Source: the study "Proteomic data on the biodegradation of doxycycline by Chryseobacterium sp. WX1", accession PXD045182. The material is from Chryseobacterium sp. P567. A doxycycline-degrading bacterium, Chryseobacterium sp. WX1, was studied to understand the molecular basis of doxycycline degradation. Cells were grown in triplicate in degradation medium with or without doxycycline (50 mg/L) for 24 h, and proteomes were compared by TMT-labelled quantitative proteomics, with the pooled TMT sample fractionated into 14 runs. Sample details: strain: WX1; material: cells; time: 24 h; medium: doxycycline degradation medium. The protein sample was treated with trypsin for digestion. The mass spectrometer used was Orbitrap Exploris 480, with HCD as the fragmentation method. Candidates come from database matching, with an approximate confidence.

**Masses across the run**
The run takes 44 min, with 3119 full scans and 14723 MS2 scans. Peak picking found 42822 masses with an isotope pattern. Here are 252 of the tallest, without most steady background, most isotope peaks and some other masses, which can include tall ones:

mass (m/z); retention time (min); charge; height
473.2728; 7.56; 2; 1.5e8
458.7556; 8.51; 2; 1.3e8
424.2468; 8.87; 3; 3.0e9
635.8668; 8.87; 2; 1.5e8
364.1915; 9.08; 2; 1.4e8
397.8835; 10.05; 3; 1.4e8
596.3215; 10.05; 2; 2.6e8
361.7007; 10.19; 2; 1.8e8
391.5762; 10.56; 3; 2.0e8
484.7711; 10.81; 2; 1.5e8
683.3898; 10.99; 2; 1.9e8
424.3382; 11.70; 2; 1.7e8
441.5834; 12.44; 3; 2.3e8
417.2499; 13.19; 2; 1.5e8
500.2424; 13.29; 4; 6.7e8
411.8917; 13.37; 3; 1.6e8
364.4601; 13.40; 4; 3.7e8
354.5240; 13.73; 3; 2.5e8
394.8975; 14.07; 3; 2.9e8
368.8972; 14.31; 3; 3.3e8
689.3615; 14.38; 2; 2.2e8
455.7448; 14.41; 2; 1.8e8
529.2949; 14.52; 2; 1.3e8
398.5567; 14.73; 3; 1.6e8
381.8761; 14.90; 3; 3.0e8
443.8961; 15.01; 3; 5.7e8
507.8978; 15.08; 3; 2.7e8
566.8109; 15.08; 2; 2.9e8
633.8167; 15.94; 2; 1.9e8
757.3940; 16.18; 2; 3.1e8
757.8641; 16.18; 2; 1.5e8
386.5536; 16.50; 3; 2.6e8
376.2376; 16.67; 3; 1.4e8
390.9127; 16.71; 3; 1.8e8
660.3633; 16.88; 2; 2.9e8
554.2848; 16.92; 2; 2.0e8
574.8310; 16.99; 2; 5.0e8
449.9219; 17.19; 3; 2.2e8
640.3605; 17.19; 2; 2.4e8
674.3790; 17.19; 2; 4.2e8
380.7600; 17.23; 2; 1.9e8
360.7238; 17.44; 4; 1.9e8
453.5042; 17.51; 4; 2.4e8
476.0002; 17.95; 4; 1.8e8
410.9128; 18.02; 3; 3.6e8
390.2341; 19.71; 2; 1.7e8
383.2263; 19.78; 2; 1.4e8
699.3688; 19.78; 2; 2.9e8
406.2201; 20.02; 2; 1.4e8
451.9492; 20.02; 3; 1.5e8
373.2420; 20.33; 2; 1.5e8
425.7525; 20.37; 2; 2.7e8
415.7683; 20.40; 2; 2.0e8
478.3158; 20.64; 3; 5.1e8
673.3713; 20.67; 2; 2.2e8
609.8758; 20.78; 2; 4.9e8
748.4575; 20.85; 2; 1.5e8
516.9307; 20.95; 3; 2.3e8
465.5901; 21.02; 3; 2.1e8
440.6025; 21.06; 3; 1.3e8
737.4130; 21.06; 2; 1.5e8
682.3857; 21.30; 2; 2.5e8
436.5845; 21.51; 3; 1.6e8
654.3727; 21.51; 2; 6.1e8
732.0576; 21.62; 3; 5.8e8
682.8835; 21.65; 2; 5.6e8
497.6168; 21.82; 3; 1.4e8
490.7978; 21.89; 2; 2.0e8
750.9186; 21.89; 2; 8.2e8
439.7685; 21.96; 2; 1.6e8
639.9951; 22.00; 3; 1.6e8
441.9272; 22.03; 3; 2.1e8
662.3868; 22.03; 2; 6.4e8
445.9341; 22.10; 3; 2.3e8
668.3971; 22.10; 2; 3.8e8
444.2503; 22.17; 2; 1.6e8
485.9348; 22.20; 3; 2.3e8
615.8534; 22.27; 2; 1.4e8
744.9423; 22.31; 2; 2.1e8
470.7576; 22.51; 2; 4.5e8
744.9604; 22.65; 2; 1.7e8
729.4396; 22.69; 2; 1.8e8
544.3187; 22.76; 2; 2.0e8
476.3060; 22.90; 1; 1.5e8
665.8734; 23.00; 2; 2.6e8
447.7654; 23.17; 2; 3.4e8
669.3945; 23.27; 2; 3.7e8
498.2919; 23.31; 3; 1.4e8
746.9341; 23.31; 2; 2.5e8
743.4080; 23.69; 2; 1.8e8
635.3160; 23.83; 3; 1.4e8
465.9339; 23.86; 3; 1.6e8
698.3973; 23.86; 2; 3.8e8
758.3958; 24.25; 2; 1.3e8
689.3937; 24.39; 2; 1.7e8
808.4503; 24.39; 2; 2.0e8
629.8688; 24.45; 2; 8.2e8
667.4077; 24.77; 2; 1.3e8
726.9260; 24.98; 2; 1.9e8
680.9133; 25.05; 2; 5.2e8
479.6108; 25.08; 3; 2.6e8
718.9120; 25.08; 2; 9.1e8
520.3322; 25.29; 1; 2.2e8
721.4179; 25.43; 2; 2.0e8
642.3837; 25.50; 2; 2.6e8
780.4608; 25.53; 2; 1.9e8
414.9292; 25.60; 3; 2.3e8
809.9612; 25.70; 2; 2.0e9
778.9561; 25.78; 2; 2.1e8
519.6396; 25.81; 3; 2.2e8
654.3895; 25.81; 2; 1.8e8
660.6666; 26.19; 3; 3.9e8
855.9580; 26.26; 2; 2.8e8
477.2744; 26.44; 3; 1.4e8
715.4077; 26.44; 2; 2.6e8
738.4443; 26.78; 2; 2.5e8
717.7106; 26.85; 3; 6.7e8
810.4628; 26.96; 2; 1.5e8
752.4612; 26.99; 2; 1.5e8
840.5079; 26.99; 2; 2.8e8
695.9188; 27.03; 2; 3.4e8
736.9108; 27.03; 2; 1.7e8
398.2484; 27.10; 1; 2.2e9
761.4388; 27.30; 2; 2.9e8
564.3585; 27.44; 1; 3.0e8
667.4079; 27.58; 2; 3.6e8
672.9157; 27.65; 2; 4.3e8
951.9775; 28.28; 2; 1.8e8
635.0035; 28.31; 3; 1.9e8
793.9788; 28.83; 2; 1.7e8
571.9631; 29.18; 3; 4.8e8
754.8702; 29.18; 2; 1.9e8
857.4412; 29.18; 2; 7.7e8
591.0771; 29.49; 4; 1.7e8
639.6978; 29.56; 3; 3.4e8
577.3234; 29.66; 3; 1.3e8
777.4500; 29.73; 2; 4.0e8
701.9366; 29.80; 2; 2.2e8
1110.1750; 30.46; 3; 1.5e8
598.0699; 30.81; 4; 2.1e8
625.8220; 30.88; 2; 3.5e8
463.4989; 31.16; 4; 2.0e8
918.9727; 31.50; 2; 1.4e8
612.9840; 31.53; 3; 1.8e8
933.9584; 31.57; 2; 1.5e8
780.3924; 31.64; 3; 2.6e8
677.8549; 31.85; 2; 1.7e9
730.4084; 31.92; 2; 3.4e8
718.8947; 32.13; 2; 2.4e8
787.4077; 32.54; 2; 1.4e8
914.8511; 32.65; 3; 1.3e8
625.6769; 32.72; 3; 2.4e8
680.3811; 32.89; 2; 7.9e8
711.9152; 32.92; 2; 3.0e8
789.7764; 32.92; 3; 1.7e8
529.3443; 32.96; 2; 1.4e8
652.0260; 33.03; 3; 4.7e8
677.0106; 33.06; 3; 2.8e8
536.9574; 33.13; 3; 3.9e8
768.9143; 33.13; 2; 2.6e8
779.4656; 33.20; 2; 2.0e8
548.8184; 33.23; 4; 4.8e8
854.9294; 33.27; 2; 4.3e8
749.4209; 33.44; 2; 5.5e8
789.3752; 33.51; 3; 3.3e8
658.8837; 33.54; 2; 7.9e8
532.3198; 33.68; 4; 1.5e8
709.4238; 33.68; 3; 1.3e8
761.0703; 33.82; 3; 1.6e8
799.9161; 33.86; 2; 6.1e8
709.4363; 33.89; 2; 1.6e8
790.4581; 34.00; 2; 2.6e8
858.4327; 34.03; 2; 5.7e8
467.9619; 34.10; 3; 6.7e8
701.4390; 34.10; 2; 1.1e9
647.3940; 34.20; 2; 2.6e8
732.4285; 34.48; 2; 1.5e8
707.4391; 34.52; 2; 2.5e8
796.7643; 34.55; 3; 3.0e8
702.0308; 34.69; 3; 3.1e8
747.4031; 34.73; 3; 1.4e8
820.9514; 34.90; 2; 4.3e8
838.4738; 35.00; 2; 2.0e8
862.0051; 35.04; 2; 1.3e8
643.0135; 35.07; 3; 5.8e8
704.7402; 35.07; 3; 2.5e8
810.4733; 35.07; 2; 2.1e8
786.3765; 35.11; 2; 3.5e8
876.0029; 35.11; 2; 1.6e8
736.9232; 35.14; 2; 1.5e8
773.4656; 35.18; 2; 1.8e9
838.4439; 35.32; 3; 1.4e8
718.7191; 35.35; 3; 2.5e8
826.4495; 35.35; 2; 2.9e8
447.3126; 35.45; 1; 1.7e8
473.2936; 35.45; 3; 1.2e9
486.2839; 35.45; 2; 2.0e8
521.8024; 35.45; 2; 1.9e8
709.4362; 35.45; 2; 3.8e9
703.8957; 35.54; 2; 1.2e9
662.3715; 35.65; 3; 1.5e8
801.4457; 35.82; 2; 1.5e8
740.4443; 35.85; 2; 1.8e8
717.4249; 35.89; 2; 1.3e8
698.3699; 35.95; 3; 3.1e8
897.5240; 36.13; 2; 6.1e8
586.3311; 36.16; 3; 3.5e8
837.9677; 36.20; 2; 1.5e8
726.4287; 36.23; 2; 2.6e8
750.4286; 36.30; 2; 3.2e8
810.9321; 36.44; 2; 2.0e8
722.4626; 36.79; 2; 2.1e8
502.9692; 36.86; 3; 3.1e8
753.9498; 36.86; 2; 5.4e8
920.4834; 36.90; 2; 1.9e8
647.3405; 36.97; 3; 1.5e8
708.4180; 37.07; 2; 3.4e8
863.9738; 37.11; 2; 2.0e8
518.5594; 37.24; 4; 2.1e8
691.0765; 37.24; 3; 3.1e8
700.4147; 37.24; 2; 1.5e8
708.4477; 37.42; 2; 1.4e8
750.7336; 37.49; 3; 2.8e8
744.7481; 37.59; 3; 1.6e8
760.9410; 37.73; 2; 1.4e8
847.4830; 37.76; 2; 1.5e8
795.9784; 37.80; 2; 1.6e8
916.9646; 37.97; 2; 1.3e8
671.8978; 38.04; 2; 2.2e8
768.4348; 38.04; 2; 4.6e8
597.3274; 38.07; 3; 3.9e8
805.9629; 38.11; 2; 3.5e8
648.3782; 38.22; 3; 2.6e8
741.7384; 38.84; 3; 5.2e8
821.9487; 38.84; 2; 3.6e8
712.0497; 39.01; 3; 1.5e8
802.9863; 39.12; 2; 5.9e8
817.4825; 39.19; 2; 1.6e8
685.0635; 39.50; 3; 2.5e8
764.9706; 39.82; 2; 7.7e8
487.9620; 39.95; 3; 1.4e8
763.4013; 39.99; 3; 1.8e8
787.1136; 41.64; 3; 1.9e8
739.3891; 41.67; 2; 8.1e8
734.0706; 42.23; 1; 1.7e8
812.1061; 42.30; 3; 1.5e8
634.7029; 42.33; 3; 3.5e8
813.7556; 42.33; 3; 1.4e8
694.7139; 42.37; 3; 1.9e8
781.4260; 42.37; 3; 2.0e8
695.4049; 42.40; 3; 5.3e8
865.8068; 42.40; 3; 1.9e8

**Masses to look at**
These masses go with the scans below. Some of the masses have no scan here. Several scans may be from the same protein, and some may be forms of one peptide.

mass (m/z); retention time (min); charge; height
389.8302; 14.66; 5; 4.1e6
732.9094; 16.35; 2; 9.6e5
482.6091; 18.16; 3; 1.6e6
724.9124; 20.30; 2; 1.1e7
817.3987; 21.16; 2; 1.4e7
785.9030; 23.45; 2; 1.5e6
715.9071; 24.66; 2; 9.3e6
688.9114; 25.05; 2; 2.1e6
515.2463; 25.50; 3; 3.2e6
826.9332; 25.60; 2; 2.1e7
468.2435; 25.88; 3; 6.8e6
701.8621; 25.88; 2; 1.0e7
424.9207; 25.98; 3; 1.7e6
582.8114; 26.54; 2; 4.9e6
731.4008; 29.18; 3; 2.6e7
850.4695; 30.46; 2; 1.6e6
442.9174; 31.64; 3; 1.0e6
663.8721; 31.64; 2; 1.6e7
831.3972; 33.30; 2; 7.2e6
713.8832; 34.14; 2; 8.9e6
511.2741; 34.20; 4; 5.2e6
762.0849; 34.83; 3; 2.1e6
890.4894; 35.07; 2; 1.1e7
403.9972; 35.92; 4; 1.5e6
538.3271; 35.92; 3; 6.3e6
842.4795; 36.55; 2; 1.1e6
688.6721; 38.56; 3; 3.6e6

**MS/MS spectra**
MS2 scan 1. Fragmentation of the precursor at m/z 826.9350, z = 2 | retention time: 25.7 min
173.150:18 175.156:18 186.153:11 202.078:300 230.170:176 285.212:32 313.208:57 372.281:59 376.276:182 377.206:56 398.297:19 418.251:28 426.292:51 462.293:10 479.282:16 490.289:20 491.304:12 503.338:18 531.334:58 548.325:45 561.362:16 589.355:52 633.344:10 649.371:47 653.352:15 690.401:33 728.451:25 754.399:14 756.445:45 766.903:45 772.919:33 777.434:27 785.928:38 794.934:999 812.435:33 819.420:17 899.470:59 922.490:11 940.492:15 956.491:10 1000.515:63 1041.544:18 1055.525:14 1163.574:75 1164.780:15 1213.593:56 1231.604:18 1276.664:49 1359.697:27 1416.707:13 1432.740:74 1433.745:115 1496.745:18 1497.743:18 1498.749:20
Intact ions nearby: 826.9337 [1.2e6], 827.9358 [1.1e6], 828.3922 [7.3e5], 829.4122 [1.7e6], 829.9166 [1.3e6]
Potential peptides:
* (tmt)-M(ox)IYTSYTGDK(tmt) - almost certain, 99%
Source protein: S9 family peptidase (EU348_11230, A0A411DMX8, Chryseobacterium indologenes)
What each peak is: 794.934: precursor-CH4SO++; 376.276: y(1)+; 230.170: tag ion; 1163.574: y(8)+; 1000.515: y(7)+; 899.470: y(6)+; 1213.593: b(9)-CH4SO+; 377.206: b(1)+; 589.355: b(3)-CH4SO+; 426.292: b(2)-CH4SO+; 1276.664: y(9)+; 649.371: y(4)+; 548.325: y(3)+; 690.401: b(4)-CH4SO+; 812.435: y(5)+; 777.434: b(5)-CH4SO+; 490.289: b(2)+; 1041.544: b(7)-CH4SO+; 940.492: b(6)-CH4SO+; 653.352: b(3)+; 754.399: b(4)+; 491.304: y(2)+; 462.293: a(2)+

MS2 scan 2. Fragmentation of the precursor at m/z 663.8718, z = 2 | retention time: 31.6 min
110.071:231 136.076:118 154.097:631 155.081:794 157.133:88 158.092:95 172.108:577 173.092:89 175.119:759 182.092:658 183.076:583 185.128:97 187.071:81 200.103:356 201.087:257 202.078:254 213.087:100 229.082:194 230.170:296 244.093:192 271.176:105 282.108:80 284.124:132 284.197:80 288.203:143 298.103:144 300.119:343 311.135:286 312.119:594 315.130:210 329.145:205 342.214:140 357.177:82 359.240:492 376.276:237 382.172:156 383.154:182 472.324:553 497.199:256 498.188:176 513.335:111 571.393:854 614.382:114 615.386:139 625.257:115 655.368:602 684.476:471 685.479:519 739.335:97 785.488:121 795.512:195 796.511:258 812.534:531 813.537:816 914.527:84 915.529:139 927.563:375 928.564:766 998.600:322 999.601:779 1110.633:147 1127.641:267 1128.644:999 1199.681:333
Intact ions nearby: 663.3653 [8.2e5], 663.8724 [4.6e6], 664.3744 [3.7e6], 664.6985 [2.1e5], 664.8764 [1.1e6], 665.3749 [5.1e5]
Potential peptides:
* QAEADQIVIALR - almost certain, 99%
Source protein: S9 family peptidase (EU348_11230, A0A411DMX8, Chryseobacterium indologenes)
What each peak is: 571.393: y(5)+; 175.119: y(1)+; 182.092: b(2)-H2O+; 312.119: b(3)-NH3+; 183.076: b(2)-NH3+; 172.108: a(2)+; 472.324: y(4)+; 812.534: y(7)+; 359.240: y(3)+; 684.476: y(6)+; 927.563: y(8)+; 200.103: b(2)+; 998.600: y(9)+; 311.135: b(3)-H2O+; 1127.641: y(10)+; 201.087: int(AE); 497.199: b(5)-H2O+; 315.130: int(ADQ); 329.145: b(3)+; 795.512: y(7)-NH3+; 244.093: int(DQ); 383.154: b(4)-NH3+; 498.188: b(5)-NH3+; 382.172: b(4)-H2O+; 288.203: y(2)+; 342.214: y(3)-NH3+; 625.257: b(6)-H2O+; 271.176: y(2)-NH3+; 185.128: int(IA); 158.092: y(1)-NH3+; 173.092: int(AE-CO); 157.133: int(IA-CO); 357.177: int(DQI); 187.071: int(AD); 284.197: int(VIA)

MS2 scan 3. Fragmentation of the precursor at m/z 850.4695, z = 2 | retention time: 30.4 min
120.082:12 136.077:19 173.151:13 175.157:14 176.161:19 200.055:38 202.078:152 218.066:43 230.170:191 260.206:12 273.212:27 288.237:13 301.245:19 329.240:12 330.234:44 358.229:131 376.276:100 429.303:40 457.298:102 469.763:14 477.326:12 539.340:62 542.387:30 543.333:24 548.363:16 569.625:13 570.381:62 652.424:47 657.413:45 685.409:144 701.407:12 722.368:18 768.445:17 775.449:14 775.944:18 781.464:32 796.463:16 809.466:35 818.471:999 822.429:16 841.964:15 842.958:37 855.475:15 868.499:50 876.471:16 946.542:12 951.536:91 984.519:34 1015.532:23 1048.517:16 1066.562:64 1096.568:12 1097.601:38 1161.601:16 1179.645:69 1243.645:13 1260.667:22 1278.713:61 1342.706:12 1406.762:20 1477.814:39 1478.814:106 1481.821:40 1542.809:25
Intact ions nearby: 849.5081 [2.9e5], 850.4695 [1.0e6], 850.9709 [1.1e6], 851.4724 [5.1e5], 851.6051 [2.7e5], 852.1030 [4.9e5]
Potential peptides:
* (tmt)-QVIDM(ox)SELYK(tmt) - almost certain, 99%
Source protein: tRNA-specific 2-thiouridylase MnmA (mnmA, A0A411DS23, Chryseobacterium indologenes)
What each peak is: 818.471: precursor-CH4SO++; 230.170: tag ion; 685.409: b(4)+; 358.229: b(1)+; 457.298: b(2)+; 376.276: y(1)+; 951.536: y(6)-CH4SO+; 1179.645: y(8)-CH4SO+; 1066.562: y(7)-CH4SO+; 539.340: y(2)+; 570.381: b(3)+; 1278.713: y(9)-CH4SO+; 868.499: y(5)+; 652.424: y(3)+; 657.413: a(4)+; 330.234: a(1)+; 429.303: a(2)+; 1097.601: b(8)-CH4SO+; 984.519: b(7)-CH4SO+; 781.464: y(4)+; 542.387: a(3)+; 1015.532: y(6)+; 1260.667: b(9)-CH4SO+; 136.077: immonium Y; 768.445: b(5)-CH4SO+; 1048.517: b(7)+; 1161.601: b(8)+; 855.475: b(6)-CH4SO+; 841.964: precursor-NH3++; 1243.645: y(8)+; 1342.706: y(9)+

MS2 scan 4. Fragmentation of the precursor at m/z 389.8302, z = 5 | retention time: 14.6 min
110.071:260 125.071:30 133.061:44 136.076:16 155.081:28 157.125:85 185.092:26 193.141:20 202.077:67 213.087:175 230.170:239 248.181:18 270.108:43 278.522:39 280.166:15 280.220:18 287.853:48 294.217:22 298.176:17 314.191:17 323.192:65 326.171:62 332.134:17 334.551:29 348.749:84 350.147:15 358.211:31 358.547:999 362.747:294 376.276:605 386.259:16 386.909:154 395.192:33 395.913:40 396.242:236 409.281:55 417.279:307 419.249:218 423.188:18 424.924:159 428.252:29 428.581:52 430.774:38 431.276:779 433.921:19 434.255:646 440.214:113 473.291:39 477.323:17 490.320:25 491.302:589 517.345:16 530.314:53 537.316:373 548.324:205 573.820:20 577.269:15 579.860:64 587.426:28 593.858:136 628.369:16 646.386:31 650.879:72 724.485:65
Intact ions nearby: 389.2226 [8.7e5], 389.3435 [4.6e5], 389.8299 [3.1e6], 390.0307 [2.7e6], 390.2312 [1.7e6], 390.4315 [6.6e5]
Potential peptides:
* (tmt)-K(tmt)HHPDLNPGDK(tmt) - almost certain, 99%
Source protein: J domain-containing protein (EU348_04165, A0A411DJ72, Chryseobacterium indologenes)
What each peak is: 358.547: b(5)+++; 431.276: b(3)++; 434.255: b(7)+++; 376.276: y(1)+; 491.302: y(2)+; 537.316: b(5)++; 362.747: b(2)++; 110.071: immonium H; 230.170: tag ion; 396.242: b(6)+++; 548.324: y(3)+; 213.087: int(PD); 593.858: b(6)++; 440.214: int(PDLN); 650.879: b(7)++; 724.485: b(2)+; 323.192: y(4)++; 326.171: int(PDL); 530.314: y(3)-H2O+; 287.853: b(3)+++; 270.108: int(PGD); 473.291: y(2)-H2O+; 155.081: int(PG); 587.426: b(1)+; 185.092: int(PD-CO); 294.217: b(1)++; 350.147: int(HPD)

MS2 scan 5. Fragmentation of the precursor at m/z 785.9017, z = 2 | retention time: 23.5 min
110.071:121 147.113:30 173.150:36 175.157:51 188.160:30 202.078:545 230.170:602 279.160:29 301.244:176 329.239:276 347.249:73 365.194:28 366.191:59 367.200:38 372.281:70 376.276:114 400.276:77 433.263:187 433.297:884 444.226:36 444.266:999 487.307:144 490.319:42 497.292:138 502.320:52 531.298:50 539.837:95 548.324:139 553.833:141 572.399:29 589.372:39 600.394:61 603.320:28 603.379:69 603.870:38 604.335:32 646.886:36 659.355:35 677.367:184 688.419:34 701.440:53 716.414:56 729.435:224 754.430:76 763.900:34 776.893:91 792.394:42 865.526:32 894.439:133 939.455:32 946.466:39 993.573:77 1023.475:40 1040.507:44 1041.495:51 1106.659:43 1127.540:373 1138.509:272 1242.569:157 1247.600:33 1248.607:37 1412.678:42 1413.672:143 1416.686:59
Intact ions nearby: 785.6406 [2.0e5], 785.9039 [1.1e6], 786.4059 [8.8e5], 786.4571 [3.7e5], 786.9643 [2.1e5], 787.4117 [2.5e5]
Potential peptides:
* (tmt)-VN(deam)STFDEN(deam)GK(tmt) - almost certain, 99%
Source protein: tRNA-specific 2-thiouridylase MnmA (mnmA, A0A411DS23, Chryseobacterium indologenes)
What each peak is: 444.266: b(2)+; 433.297: y(2)+; 230.170: tag ion; 1127.540: y(8)+; 329.239: b(1)+; 1138.509: b(8)+; 677.367: y(4)+; 301.244: a(1)+; 1242.569: y(9)+; 548.324: y(3)+; 894.439: b(6)+; 376.276: y(1)+; 776.893: precursor-H2O++; 531.298: b(3)+; 1040.507: y(7)+; 792.394: y(5)+; 1023.475: b(7)+; 659.355: y(4)-H2O+; 939.455: y(6)+

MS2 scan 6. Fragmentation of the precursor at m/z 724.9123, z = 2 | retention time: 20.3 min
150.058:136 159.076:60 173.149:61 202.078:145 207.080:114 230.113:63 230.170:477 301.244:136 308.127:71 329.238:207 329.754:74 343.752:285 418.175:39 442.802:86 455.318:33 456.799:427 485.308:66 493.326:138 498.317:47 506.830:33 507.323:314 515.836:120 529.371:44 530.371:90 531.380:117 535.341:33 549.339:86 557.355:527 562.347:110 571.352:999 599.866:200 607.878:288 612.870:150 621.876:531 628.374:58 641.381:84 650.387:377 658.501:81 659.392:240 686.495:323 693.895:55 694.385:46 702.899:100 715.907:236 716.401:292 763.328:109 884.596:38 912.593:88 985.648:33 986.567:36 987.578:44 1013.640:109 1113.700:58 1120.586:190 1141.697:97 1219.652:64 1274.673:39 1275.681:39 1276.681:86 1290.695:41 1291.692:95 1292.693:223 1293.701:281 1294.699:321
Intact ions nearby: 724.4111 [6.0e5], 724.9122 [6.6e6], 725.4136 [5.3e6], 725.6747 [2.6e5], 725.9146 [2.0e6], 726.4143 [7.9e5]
Potential peptides:
* (tmt)-VK(tmt)PETQTGM - almost certain, 99%
Source protein: J domain-containing protein (EU348_04165, A0A411DJ72, Chryseobacterium indologenes)
What each peak is: 571.352: b(6)++; 621.876: b(7)++; 230.170: tag ion; 456.799: b(4)++; 650.387: b(8)++; 686.495: b(2)+; 507.323: b(5)++; 716.401: precursor-NH3++; 715.907: precursor-H2O++; 329.238: b(1)+; 1120.586: y(8)+; 612.870: b(7)-H2O++; 301.244: a(1)+; 150.058: y(1)+; 207.080: y(2)+; 562.347: b(6)-H2O++; 763.328: y(7)+; 1013.640: b(5)+; 1141.697: b(6)+; 912.593: b(4)+; 641.381: b(8)-H2O++; 658.501: a(2)+; 308.127: y(3)+; 230.113: int(TQ); 159.076: int(TG); 1113.700: a(6)+; 498.317: b(5)-H2O++; 418.175: y(4)-H2O+; 884.596: a(4)+; 985.648: a(5)+; 455.318: int(K(tmt)P)

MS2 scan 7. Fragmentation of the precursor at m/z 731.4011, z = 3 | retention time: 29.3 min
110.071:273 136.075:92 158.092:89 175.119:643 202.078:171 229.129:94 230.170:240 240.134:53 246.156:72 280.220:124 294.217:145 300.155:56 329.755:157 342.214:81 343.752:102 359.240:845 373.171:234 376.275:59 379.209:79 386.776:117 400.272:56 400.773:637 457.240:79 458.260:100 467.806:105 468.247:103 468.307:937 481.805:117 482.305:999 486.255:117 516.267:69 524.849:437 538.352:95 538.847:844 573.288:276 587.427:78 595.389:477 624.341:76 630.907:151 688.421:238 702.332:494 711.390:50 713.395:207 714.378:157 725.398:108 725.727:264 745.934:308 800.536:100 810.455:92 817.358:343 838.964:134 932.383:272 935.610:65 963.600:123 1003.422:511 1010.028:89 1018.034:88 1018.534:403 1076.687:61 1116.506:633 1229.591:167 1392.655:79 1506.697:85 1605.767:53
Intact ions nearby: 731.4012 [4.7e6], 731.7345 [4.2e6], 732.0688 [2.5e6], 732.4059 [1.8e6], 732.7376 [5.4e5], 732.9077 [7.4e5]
Potential peptides:
* (tmt)-K(tmt)VNYILADDEGHGFR - almost certain, 99%
Source protein: S9 family peptidase (EU348_11230, A0A411DMX8, Chryseobacterium indologenes)
What each peak is: 482.305: b(4)++; 538.847: b(5)++; 175.119: y(1)+; 400.773: b(3)++; 1116.506: y(10)+; 1003.422: y(9)+; 702.332: y(6)+; 595.389: b(6)++; 817.358: y(7)+; 745.934: b(9)++; 573.288: y(5)+; 110.071: immonium H; 932.383: y(8)+; 725.727: precursor-NH3+++; 230.170: tag ion; 688.421: b(8)++; 1229.591: y(11)+; 630.907: b(7)++; 294.217: b(1)++; 838.964: b(11)++; 963.600: b(4)+; 725.398: precursor-H2O+++; 343.752: b(2)++; 800.536: b(3)+; 810.455: b(10)++; 136.075: immonium Y; 158.092: y(1)-NH3+; 1506.697: y(13)+; 379.209: y(3)+; 1392.655: y(12)+; 587.427: b(1)+; 516.267: y(4)+; 935.610: a(4)+; 1076.687: b(5)+; 300.155: int(LAD); 1605.767: y(14)+

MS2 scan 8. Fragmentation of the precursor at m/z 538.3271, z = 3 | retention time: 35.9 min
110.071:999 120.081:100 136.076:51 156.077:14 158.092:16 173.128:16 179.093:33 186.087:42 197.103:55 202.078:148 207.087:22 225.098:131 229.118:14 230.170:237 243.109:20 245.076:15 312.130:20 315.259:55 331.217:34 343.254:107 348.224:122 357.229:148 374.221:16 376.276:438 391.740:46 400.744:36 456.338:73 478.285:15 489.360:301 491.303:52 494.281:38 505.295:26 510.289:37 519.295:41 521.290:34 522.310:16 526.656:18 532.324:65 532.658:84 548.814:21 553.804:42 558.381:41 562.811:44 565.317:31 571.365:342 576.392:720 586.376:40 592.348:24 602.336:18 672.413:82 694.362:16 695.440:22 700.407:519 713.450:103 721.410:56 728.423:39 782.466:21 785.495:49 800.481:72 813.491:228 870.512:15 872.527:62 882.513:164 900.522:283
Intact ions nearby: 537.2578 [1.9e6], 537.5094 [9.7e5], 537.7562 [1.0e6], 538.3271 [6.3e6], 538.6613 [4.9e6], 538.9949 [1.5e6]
Potential peptides:
* (tmt)-IIDELSHSIK(tmt) - almost certain, 99%
Source protein: LysR family transcriptional regulator (EU348_13060, A0A411DNW0, Chryseobacterium indologenes)
What each peak is: 110.071: immonium H; 576.392: y(3)+; 700.407: b(4)+; 376.276: y(1)+; 571.365: b(3)+; 489.360: y(2)+; 900.522: b(6)+; 230.170: tag ion; 813.491: b(5)+; 882.513: b(6)-H2O+; 357.229: y(4)++; 225.098: int(SH); 348.224: y(4)-H2O++; 343.254: b(1)+; 713.450: y(4)+; 532.658: precursor-H2O+++ 13C; 672.413: a(4)+; 456.338: b(2)+; 800.481: y(5)+; 532.324: precursor-H2O+++; 872.527: a(6)+; 315.259: a(1)+; 197.103: int(SH-CO); 785.495: a(5)+; 391.740: y(5)-H2O++; 562.811: b(8)++; 553.804: b(8)-H2O++; 558.381: y(3)-H2O+; 519.295: b(7)++; 510.289: b(7)-H2O++; 400.744: y(5)++; 695.440: y(4)-H2O+; 207.087: int(SH-H2O); 782.466: y(5)-H2O+; 312.130: int(SHS); 245.076: int(DE); 229.118: int(ID)

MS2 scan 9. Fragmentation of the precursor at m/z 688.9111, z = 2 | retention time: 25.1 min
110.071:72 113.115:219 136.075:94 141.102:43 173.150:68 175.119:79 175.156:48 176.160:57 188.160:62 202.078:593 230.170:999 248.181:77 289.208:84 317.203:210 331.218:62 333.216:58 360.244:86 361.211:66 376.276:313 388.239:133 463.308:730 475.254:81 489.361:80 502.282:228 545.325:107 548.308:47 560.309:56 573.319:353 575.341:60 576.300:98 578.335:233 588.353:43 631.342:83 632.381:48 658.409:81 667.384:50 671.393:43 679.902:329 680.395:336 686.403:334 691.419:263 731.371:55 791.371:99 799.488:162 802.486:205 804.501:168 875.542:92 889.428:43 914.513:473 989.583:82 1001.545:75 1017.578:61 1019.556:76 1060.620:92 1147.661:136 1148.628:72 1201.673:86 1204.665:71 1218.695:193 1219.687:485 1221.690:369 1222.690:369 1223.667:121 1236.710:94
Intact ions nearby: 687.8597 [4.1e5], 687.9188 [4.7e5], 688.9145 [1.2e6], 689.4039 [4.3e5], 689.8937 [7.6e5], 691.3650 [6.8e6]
Potential peptides:
* (tmt)-SANAIIDSK(tmt) - about even, 50%
* (tmt)-SANALIDSK(tmt) - about even, 50%
Source protein: 3-oxoacyl-[acyl-carrier-protein] synthase 2 (fabF, A0A1Z3W4X1, Chryseobacterium indologenes)
What each peak is, assuming the first: 230.170: tag ion; 463.308: y(2)+; 914.513: b(7)+; 573.319: b(4)+; 680.395: precursor-NH3++; 686.403: b(5)+; 679.902: precursor-H2O++; 376.276: y(1)+; 691.419: y(4)+; 578.335: y(3)+; 502.282: b(3)+; 317.203: b(1)+; 804.501: y(5)+; 799.488: b(6)+; 388.239: b(2)+; 545.325: a(4)+; 875.542: y(6)+; 1060.620: y(8)+; 360.244: a(2)+; 289.208: a(1)+; 989.583: y(7)+; 658.409: a(5)+; 1001.545: b(8)+

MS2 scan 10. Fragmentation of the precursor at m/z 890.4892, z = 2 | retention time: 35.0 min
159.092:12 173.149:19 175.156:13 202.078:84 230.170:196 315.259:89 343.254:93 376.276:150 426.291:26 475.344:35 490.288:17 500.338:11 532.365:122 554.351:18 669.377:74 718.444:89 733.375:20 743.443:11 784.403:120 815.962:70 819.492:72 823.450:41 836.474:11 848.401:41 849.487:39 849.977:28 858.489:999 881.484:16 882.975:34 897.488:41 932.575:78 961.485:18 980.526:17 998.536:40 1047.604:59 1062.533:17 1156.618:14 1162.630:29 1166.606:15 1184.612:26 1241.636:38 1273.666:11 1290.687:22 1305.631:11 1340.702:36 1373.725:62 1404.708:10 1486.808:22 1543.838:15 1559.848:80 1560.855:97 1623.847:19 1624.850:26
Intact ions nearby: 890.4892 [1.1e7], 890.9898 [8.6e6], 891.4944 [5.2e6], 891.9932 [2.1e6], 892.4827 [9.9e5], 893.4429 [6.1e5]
Potential peptides:
* (tmt)-LM(ox)QDDITWGVK(tmt) - almost certain, 99%
Source protein: S9 family peptidase (EU348_11230, A0A411DMX8, Chryseobacterium indologenes)
What each peak is: 858.489: precursor-CH4SO++; 230.170: tag ion; 376.276: y(1)+; 532.365: y(3)+; 784.403: b(5)-CH4SO+; 343.254: b(1)+; 315.259: a(1)+; 718.444: y(4)+; 932.575: y(6)+; 669.377: b(4)-CH4SO+; 819.492: y(5)+; 1373.725: y(10)-CH4SO+; 1047.604: y(7)+; 897.488: b(6)-CH4SO+; 848.401: b(5)+; 998.536: b(7)-CH4SO+; 1241.636: b(9)-CH4SO+; 1340.702: b(10)-CH4SO+; 475.344: y(2)+; 1162.630: y(8)+; 426.291: b(2)-CH4SO+; 1184.612: b(8)-CH4SO+; 1290.687: y(9)+; 733.375: b(4)+; 961.485: b(6)+; 554.351: b(3)-CH4SO+; 1062.533: b(7)+; 490.288: b(2)+; 881.484: precursor-H2O++; 159.092: immonium W; 1305.631: b(9)+; 1273.666: y(9)-NH3+; 1404.708: b(10)+

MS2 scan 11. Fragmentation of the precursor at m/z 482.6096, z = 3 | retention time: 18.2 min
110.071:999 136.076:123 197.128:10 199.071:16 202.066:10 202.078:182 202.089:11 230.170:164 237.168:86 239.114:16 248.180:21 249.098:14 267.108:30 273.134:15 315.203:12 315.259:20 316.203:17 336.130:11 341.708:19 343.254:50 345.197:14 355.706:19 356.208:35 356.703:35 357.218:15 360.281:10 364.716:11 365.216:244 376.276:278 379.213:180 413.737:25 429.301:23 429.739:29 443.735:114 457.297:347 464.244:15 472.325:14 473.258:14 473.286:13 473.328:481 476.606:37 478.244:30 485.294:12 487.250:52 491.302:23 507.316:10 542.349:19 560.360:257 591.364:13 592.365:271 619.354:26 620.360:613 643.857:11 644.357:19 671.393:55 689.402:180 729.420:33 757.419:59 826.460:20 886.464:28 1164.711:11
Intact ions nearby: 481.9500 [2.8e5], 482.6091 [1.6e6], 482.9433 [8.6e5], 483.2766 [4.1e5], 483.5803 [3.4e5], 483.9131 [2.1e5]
Potential peptides:
* (tmt)-LNYHESPK(tmt) - almost certain, 99%
Source protein: LysR family transcriptional regulator (EU348_13060, A0A411DNW0, Chryseobacterium indologenes)
What each peak is: 110.071: immonium H; 620.360: b(3)+; 473.328: y(2)+; 457.297: b(2)+; 376.276: y(1)+; 592.365: a(3)+; 560.360: y(3)+; 689.402: y(4)+; 379.213: b(4)++; 230.170: tag ion; 136.076: immonium Y; 443.735: b(5)++; 237.168: y(2)++; 757.419: b(4)+; 671.393: y(4)-H2O+; 487.250: b(6)++; 343.254: b(1)+; 476.606: precursor-H2O+++; 729.420: a(4)+; 267.108: int(HE); 478.244: b(6)-H2O++; 886.464: b(5)+; 413.737: y(5)++; 429.301: a(2)+; 315.259: a(1)+; 826.460: y(5)+; 542.349: y(3)-H2O+; 239.114: int(HE-CO); 249.098: int(HE-H2O)

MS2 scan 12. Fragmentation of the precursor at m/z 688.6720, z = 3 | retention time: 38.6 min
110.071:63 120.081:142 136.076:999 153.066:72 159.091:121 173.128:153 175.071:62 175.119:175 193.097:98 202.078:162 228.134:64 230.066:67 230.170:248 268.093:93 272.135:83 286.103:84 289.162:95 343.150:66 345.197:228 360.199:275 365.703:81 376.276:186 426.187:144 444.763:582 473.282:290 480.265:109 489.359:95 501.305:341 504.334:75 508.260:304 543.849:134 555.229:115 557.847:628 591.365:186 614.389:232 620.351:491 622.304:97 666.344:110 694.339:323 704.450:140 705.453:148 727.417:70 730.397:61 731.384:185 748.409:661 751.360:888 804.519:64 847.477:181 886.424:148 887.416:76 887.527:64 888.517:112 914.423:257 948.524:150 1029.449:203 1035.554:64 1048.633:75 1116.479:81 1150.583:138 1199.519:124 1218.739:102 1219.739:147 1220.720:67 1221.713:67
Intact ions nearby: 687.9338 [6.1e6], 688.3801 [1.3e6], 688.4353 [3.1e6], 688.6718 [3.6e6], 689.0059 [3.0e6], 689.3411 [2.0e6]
Potential peptides:
* (tmt)-DYWGYN(deam)STVQFLANR - almost certain, 99%
Source protein: S9 family peptidase (EU348_11230, A0A411DMX8, Chryseobacterium indologenes)
What each peak is: 136.076: immonium Y; 751.360: b(4)+; 748.409: y(6)+; 620.351: y(5)+; 694.339: b(3)+; 508.260: b(2)+; 473.282: y(4)+; 360.199: y(3)+; 914.423: b(5)+; 230.170: tag ion; 345.197: b(1)+; 1029.449: b(6)+; 731.384: y(6)-NH3+; 847.477: y(7)+; 175.119: y(1)+; 948.524: y(8)+; 886.424: a(5)+; 120.081: immonium F; 1150.583: y(10)+; 1199.519: b(8)-H2O+; 159.091: immonium W; 666.344: a(3)+; 480.265: a(2)+; 289.162: y(2)+; 272.135: y(2)-NH3+; 1116.479: b(7)+; 228.134: int(VQ); 1035.554: y(9)+

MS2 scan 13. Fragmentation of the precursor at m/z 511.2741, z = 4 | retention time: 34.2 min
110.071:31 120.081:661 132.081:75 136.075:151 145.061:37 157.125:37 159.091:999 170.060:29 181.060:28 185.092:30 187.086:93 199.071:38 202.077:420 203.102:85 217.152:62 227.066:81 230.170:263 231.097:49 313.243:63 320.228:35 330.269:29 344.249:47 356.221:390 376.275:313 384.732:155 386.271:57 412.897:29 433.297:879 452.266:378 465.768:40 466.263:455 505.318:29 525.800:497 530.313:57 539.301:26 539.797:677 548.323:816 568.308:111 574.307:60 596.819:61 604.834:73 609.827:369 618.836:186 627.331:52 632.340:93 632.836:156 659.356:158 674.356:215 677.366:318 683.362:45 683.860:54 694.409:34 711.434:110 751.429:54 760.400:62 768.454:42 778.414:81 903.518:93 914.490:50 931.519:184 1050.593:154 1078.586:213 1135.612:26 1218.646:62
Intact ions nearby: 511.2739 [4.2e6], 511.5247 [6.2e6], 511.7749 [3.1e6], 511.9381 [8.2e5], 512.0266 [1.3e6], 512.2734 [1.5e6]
Potential peptides:
* (tmt)-RPLN(deam)GYFWTEDGK(tmt) - highly likely, 95%
Source protein: S9 family peptidase (EU348_11230, A0A411DMX8, Chryseobacterium indologenes)
What each peak is: 159.091: immonium W; 433.297: y(2)+; 548.323: y(3)+; 539.797: b(7)++; 120.081: immonium F; 466.263: b(6)++; 356.221: b(4)++; 677.366: y(4)+; 376.275: y(1)+; 230.170: tag ion; 674.356: b(9)-H2O++; 1078.586: b(7)+; 931.519: b(6)+; 659.356: y(4)-H2O+; 632.836: b(8)++; 384.732: b(5)++; 1050.593: a(7)+; 136.075: immonium Y; 711.434: b(4)+; 903.518: a(6)+; 203.102: int(TE-CO); 778.414: y(5)+; 760.400: y(5)-H2O+; 217.152: y(2)++; 386.271: b(1)+; 530.313: y(3)-H2O+; 751.429: b(5)-NH3+; 683.860: b(9)++ 13C; 914.490: b(6)-NH3+; 231.097: int(TE); 683.362: b(9)++; 768.454: b(5)+; 694.409: b(4)-NH3+

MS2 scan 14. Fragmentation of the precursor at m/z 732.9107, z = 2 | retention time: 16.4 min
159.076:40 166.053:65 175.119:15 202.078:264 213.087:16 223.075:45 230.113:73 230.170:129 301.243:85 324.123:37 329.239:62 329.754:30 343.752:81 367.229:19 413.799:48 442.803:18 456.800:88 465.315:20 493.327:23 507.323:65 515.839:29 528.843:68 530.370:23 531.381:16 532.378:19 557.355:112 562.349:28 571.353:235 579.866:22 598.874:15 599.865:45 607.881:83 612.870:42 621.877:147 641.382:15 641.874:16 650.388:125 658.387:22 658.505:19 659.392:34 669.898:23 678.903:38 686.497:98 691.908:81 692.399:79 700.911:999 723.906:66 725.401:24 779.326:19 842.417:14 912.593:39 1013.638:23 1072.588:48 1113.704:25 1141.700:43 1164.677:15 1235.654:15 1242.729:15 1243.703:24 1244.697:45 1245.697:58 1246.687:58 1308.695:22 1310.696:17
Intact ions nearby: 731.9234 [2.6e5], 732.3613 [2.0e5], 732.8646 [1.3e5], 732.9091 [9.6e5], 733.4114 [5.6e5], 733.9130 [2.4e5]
Relative to scan 6, the neutral mass is about 16.00 Da heavier. Shared peaks include scan 6's b(4)+, b(4)++, b(5)+, b(5)++, b(6)+, b(6)++, b(7)++ and b(8)++. Shifted by that mass: that scan's y(1)+ to 166.053, y(2)+ to 223.075, y(3)+ to 324.123, y(7)+ to 779.326.
Potential peptides:
* (tmt)-VK(tmt)PETQTGM(ox) - almost certain, 99%
Source protein: J domain-containing protein (EU348_04165, A0A411DJ72, Chryseobacterium indologenes)
What each peak is: 700.911: precursor-CH4SO++; 571.353: b(6)++; 621.877: b(7)++; 230.170: tag ion; 650.388: b(8)++; 686.497: b(2)+; 456.800: b(4)++; 301.243: a(1)+; 723.906: precursor-H2O++; 507.323: b(5)++; 166.053: y(1)+; 329.239: b(1)+; 1072.588: y(8)-CH4SO+; 223.075: y(2)+; 1141.700: b(6)+; 612.870: b(7)-H2O++; 159.076: y(2)-CH4SO+; 912.593: b(4)+; 324.123: y(3)+; 562.349: b(6)-H2O++; 1113.704: a(6)+; 1013.638: b(5)+; 658.505: a(2)+; 779.326: y(7)+; 641.874: b(8)-NH3++; 641.382: b(8)-H2O++

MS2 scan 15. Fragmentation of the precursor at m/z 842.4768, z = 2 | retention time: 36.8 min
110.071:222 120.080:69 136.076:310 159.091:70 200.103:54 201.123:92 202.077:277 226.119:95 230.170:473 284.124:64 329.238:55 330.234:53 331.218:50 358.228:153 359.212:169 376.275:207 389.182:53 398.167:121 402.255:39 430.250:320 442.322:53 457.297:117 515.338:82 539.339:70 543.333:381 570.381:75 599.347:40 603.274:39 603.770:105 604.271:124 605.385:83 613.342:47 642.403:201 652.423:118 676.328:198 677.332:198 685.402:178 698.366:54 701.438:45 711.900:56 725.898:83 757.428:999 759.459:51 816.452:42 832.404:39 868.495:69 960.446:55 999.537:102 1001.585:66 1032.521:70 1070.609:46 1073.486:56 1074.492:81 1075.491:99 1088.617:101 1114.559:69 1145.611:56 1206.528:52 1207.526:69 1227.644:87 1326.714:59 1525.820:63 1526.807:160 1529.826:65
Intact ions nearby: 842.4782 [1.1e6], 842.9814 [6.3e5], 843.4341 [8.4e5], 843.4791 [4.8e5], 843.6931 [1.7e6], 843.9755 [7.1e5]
Against scan 3, this peptide measures about 15.99 Da lighter. The peaks in common include that scan's b(1)+, b(2)+, b(3)+, b(4)+, y(1)+, y(2)+, y(3)+ and y(5)+. Moved by the same mass: scan 3's b(7)+ to 1032.521, b(8)+ to 1145.611, y(6)+ to 999.537, y(8)+ to 1227.644, y(9)+ to 1326.714.
Potential peptides:
* (tmt)-QVIDMSELYK(tmt) - almost certain, 99%
Source protein: tRNA-specific 2-thiouridylase MnmA (mnmA, A0A411DS23, Chryseobacterium indologenes)
What each peak is: 230.170: tag ion; 136.076: immonium Y; 376.275: y(1)+; 685.402: b(4)+; 358.228: b(1)+; 652.423: y(3)+; 457.297: b(2)+; 999.537: y(6)+; 1227.644: y(8)+; 570.381: b(3)+; 539.339: y(2)+; 1032.521: b(7)+; 868.495: y(5)+; 1114.559: y(7)+; 1326.714: y(9)+; 1145.611: b(8)+; 330.234: a(1)+; 816.452: b(5)+

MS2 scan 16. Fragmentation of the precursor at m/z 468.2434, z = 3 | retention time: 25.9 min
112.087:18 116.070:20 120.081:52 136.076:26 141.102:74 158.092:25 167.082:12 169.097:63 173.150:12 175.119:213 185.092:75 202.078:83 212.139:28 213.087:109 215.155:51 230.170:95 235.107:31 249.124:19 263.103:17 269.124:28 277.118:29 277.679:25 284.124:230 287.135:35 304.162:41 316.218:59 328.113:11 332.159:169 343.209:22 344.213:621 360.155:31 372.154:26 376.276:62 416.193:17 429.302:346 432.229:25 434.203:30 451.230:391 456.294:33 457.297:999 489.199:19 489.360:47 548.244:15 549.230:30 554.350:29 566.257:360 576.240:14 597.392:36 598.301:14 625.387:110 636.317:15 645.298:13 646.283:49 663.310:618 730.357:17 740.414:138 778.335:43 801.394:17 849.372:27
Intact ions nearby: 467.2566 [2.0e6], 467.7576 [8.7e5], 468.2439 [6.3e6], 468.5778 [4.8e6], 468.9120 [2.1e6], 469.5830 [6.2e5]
Potential peptides:
* (tmt)-NIPADPDFER - almost certain, 99%
Source protein: J domain-containing protein (EU348_04165, A0A411DJ72, Chryseobacterium indologenes)
What each peak is: 457.297: b(2)+; 344.213: b(1)+; 663.310: y(5)+; 451.230: y(3)+; 566.257: y(4)+; 429.302: a(2)+; 284.124: int(PAD); 175.119: y(1)+; 332.159: y(5)++; 740.414: b(5)+; 625.387: b(4)+; 213.087: int(DP); 230.170: tag ion; 185.092: int(DP-CO); 141.102: int(PA-CO); 169.097: int(PA); 316.218: a(1)+; 120.081: immonium F; 646.283: y(5)-NH3+; 778.335: y(6)+; 304.162: y(2)+; 597.392: a(4)+; 287.135: y(2)-NH3+; 360.155: int(PDF); 235.107: int(DF-CO); 549.230: y(4)-NH3+; 434.203: y(3)-NH3+; 277.118: int(FE); 554.350: b(3)+; 849.372: y(7)+; 158.092: y(1)-NH3+; 489.199: int(PDFE); 249.124: int(FE-CO); 112.087: immonium R-NH3; 263.103: int(DF); 548.244: y(4)-H2O+; 645.298: y(5)-H2O+; 328.113: int(DPD)

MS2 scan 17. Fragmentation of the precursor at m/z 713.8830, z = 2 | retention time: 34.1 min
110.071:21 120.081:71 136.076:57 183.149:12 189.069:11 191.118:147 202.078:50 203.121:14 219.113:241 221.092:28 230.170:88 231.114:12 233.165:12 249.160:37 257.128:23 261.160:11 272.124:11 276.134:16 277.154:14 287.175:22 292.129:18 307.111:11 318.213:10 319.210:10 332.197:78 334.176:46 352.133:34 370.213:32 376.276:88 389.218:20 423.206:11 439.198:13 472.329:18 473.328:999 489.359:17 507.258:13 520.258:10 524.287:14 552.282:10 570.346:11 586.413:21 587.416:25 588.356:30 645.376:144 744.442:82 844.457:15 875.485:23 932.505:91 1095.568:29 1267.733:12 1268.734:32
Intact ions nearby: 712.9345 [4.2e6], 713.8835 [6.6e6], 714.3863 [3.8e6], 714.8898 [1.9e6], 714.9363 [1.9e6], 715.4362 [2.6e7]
Potential peptides:
* AFLYGMVGDPK(tmt) - almost certain, 99%
Source protein: S9 family peptidase (EU348_11230, A0A411DMX8, Chryseobacterium indologenes)
What each peak is: 473.328: y(2)+; 219.113: b(2)+; 191.118: a(2)+; 645.376: y(4)+; 932.505: y(7)+; 376.276: y(1)+; 230.170: tag ion; 744.442: y(5)+; 332.197: b(3)+; 120.081: immonium F; 136.076: immonium Y; 334.176: int(LYG); 249.160: int(LY-CO); 352.133: int(YGM); 588.356: y(3)+; 1095.568: y(8)+; 221.092: int(YG); 875.485: y(6)+; 203.121: int(MV-CO); 277.154: int(LY); 524.287: a(5)+; 231.114: int(MV); 233.165: int(FL-CO); 570.346: y(3)-H2O+; 189.069: int(GM); 261.160: int(FL); 272.124: int(VGD); 552.282: b(5)+

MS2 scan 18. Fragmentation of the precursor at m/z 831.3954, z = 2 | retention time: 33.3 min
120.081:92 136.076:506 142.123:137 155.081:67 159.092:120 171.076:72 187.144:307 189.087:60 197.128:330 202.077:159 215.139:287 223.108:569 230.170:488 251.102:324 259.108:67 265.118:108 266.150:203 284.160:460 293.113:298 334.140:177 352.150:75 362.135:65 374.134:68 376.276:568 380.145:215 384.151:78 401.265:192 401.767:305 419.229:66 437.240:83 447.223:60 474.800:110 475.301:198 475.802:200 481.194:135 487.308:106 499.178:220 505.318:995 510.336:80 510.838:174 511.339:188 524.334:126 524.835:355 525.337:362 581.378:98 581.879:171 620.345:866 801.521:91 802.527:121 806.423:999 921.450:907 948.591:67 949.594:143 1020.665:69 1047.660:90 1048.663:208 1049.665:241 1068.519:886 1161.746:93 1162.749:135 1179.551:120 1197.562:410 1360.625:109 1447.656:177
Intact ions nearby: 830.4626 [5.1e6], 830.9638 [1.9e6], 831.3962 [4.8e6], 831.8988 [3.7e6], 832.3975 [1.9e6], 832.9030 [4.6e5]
Potential peptides:
* ITSYEFDWDEK(tmt) - almost certain, 99%
Source protein: S9 family peptidase (EU348_11230, A0A411DMX8, Chryseobacterium indologenes)
What each peak is: 806.423: y(4)+; 505.318: y(2)+; 921.450: y(5)+; 1068.519: y(6)+; 620.345: y(3)+; 223.108: int(SY-CO); 376.276: y(1)+; 136.076: immonium Y; 230.170: tag ion; 284.160: b(3)-H2O+; 1197.562: y(7)+; 197.128: b(2)-H2O+; 251.102: int(SY); 187.144: a(2)+; 293.113: int(YE); 215.139: b(2)+; 380.145: int(SYE); 334.140: int(TSY-H2O); 1447.656: y(9)+; 481.194: int(TSYE); 1179.551: y(7)-H2O+; 159.092: immonium W; 1360.625: y(8)+; 265.118: int(YE-CO); 487.308: y(2)-H2O+; 120.081: immonium F; 352.150: int(TSY); 171.076: int(TS-H2O); 362.135: int(SYE-H2O); 189.087: int(TS); 447.223: b(4)-H2O+

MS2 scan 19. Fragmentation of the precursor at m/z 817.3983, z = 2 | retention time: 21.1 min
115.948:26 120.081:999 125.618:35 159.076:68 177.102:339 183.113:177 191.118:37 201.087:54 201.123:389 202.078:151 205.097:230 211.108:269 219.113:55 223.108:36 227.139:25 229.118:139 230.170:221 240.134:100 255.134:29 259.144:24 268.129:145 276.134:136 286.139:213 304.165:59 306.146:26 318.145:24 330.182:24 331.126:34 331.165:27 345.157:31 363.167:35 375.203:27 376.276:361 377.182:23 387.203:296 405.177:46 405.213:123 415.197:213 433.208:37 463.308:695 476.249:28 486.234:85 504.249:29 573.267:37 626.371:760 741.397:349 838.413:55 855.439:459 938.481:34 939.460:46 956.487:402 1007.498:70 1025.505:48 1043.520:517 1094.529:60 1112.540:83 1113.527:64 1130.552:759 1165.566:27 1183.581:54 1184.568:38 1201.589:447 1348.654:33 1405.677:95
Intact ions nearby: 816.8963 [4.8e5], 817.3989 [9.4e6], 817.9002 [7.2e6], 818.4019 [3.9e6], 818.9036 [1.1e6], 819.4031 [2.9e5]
Potential peptides:
* EVGFASSTNDYSK(tmt) - almost certain, 99%
Source protein: S9 family peptidase (EU348_11230, A0A411DMX8, Chryseobacterium indologenes)
What each peak is: 120.081: immonium F; 626.371: y(3)+; 1130.552: y(8)+; 463.308: y(2)+; 1043.520: y(7)+; 855.439: y(5)+; 1201.589: y(9)+; 956.487: y(6)+; 201.123: a(2)+; 376.276: y(1)+; 741.397: y(4)+; 177.102: int(GF-CO); 211.108: b(2)-H2O+; 205.097: int(GF); 230.170: tag ion; 415.197: b(4)-H2O+; 286.139: b(3)+; 268.129: b(3)-H2O+; 229.118: b(2)+; 276.134: int(GFA); 405.213: a(4)+; 1405.677: y(11)+; 486.234: b(5)-H2O+; 1112.540: y(8)-H2O+; 159.076: int(AS); 1113.527: y(8)-NH3+; 304.165: int(VGF); 219.113: int(FA); 838.413: y(5)-NH3+; 1183.581: y(9)-H2O+; 1025.505: y(7)-H2O+; 939.460: y(6)-NH3+; 1184.568: y(9)-NH3+; 573.267: b(6)-H2O+; 191.118: int(FA-CO); 433.208: b(4)+; 363.167: int(GFAS); 331.126: int(TND); 938.481: y(6)-H2O+; 1348.654: y(10)+; 504.249: b(5)+; 476.249: a(5)+; 375.203: int(VGFA); 306.146: int(FAS)

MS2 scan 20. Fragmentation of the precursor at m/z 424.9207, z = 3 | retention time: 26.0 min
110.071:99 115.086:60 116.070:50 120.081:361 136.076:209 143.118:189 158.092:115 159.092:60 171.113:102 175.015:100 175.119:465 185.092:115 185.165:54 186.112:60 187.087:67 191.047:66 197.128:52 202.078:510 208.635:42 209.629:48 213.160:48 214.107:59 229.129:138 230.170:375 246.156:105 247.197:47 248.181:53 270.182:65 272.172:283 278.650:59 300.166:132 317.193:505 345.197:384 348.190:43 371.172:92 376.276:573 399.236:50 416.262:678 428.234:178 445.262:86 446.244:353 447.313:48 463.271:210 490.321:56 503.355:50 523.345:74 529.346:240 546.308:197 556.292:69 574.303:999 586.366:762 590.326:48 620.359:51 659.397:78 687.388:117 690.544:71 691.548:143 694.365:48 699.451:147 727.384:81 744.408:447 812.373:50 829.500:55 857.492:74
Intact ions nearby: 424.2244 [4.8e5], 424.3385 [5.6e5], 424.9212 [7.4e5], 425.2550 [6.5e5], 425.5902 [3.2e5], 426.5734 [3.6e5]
Potential peptides:
* (tmt)-N(deam)TQLGLVAAR - almost certain, 99%
Source protein: 3-oxoacyl-[acyl-carrier-protein] synthase 2 (fabF, A0A1Z3W4X1, Chryseobacterium indologenes)
What each peak is: 574.303: b(3)+; 586.366: y(6)+; 416.262: y(4)+; 317.193: y(3)+; 175.119: y(1)+; 744.408: b(5)+; 345.197: b(1)+; 230.170: tag ion; 446.244: b(2)+; 529.346: y(5)+; 546.308: a(3)+; 143.118: int(LG-CO); 428.234: b(2)-H2O+; 699.451: y(7)+; 229.129: y(2)-NH3+; 300.166: y(3)-NH3+; 687.388: b(4)+; 158.092: y(1)-NH3+; 246.156: y(2)+; 171.113: int(LG); 727.384: b(5)-NH3+; 857.492: b(6)+; 556.292: b(3)-H2O+; 270.182: int(GLV); 829.500: a(6)+; 185.165: int(LV-CO); 399.236: y(4)-NH3+; 213.160: int(LV); 208.635: y(4)++

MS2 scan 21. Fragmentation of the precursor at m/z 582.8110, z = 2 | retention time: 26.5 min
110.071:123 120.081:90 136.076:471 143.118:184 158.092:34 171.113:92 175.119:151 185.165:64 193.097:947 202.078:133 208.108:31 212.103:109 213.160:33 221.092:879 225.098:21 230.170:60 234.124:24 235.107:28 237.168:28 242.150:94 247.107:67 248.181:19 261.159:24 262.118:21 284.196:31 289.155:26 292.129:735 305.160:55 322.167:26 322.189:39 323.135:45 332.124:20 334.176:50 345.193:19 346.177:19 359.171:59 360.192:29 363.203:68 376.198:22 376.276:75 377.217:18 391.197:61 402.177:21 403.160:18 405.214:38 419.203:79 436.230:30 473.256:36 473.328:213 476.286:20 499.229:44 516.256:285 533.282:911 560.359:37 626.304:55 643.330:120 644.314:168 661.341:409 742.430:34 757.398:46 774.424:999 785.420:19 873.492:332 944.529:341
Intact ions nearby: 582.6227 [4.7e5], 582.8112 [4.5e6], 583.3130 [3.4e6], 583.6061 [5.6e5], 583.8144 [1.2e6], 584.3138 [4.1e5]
Potential peptides:
* GYAVLQPNFR - almost certain, 99%
Source protein: S9 family peptidase (EU348_11230, A0A411DMX8, Chryseobacterium indologenes)
What each peak is: 774.424: y(6)+; 193.097: a(2)+; 533.282: y(4)+; 221.092: b(2)+; 292.129: b(3)+; 136.076: immonium Y; 661.341: y(5)+; 944.529: y(8)+; 873.492: y(7)+; 516.256: y(4)-NH3+; 143.118: int(AV-CO); 644.314: y(5)-NH3+; 175.119: y(1)+; 212.103: int(PN); 242.150: int(LQ); 171.113: int(AV); 120.081: immonium F; 419.203: y(3)-NH3+; 363.203: a(4)+; 185.165: int(VL-CO); 391.197: b(4)+; 359.171: int(PNF); 305.160: y(2)-NH3+; 334.176: int(YAV); 757.398: y(6)-NH3+; 322.189: y(2)+; 158.092: y(1)-NH3+; 213.160: int(VL); 284.196: int(AVL); 436.230: y(3)+; 235.107: int(YA); 234.124: int(NF-CO); 262.118: int(NF)

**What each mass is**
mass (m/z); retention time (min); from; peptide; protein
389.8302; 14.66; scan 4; (tmt)-K(tmt)HHPDLNPGDK(tmt); J domain-containing protein (A0A411DJ72)
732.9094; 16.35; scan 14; (tmt)-VK(tmt)PETQTGM(ox); J domain-containing protein (A0A411DJ72)
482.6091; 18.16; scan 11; (tmt)-LNYHESPK(tmt); LysR family transcriptional regulator (A0A411DNW0)
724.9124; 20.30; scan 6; (tmt)-VK(tmt)PETQTGM; J domain-containing protein (A0A411DJ72)
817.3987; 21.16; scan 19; EVGFASSTNDYSK(tmt); S9 family peptidase (A0A411DMX8)
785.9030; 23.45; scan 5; (tmt)-VN(deam)STFDEN(deam)GK(tmt); mnmA
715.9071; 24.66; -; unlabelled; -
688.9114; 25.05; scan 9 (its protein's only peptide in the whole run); (tmt)-SANAIIDSK(tmt) (I or L uncertain); fabF (rests on one peptide)
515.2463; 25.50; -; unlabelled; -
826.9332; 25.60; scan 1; (tmt)-M(ox)IYTSYTGDK(tmt); S9 family peptidase (A0A411DMX8)
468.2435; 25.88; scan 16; (tmt)-NIPADPDFER; J domain-containing protein (A0A411DJ72)
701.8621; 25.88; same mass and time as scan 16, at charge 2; (tmt)-NIPADPDFER; J domain-containing protein (A0A411DJ72)
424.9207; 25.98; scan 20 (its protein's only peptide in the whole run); (tmt)-N(deam)TQLGLVAAR; fabF (rests on one peptide)
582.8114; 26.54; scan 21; GYAVLQPNFR; S9 family peptidase (A0A411DMX8)
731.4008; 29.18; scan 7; (tmt)-K(tmt)VNYILADDEGHGFR; S9 family peptidase (A0A411DMX8)
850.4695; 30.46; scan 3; (tmt)-QVIDM(ox)SELYK(tmt); mnmA
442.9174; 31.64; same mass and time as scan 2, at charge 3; QAEADQIVIALR; S9 family peptidase (A0A411DMX8)
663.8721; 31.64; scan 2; QAEADQIVIALR; S9 family peptidase (A0A411DMX8)
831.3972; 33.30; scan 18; ITSYEFDWDEK(tmt); S9 family peptidase (A0A411DMX8)
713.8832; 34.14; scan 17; AFLYGMVGDPK(tmt); S9 family peptidase (A0A411DMX8)
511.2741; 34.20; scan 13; (tmt)-RPLN(deam)GYFWTEDGK(tmt); S9 family peptidase (A0A411DMX8)
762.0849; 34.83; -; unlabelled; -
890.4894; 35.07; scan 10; (tmt)-LM(ox)QDDITWGVK(tmt); S9 family peptidase (A0A411DMX8)
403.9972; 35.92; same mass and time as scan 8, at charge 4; (tmt)-IIDELSHSIK(tmt); LysR family transcriptional regulator (A0A411DNW0)
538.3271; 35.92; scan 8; (tmt)-IIDELSHSIK(tmt); LysR family transcriptional regulator (A0A411DNW0)
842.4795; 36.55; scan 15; (tmt)-QVIDMSELYK(tmt); mnmA
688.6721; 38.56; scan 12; (tmt)-DYWGYN(deam)STVQFLANR; S9 family peptidase (A0A411DMX8)

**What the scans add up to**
- Scans 1, 2, 7, 10, 12, 13, 17, 18, 19 and 21: 10 peptides of S9 family peptidase (EU348_11230, A0A411DMX8, Chryseobacterium indologenes). These scans cover residues 80-92, 182-192, 288-297, 322-334, 421-445, 465-475, 539-549, 586-597 and 602-616 of its 677 residues.
- Scans 3, 5 and 15: 2 peptides of tRNA-specific 2-thiouridylase MnmA (mnmA, A0A411DS23, Chryseobacterium indologenes). These scans cover residues 67-76 and 128-137 of its 395 residues.
- Scans 4, 6, 14 and 16: 3 peptides of J domain-containing protein (EU348_04165, A0A411DJ72, Chryseobacterium indologenes). These scans cover residues 31-41, 205-214 and 249-257 of its 304 residues.
- Scans 8 and 11: 2 peptides of LysR family transcriptional regulator (EU348_13060, A0A411DNW0, Chryseobacterium indologenes). These scans cover residues 285-294 and 301-308 of its 316 residues.
- Scans 9 and 20: 2 peptides of 3-oxoacyl-[acyl-carrier-protein] synthase 2 (fabF, A0A1Z3W4X1, Chryseobacterium indologenes). These scans cover residues 74-83 and 167-175 of its 414 residues.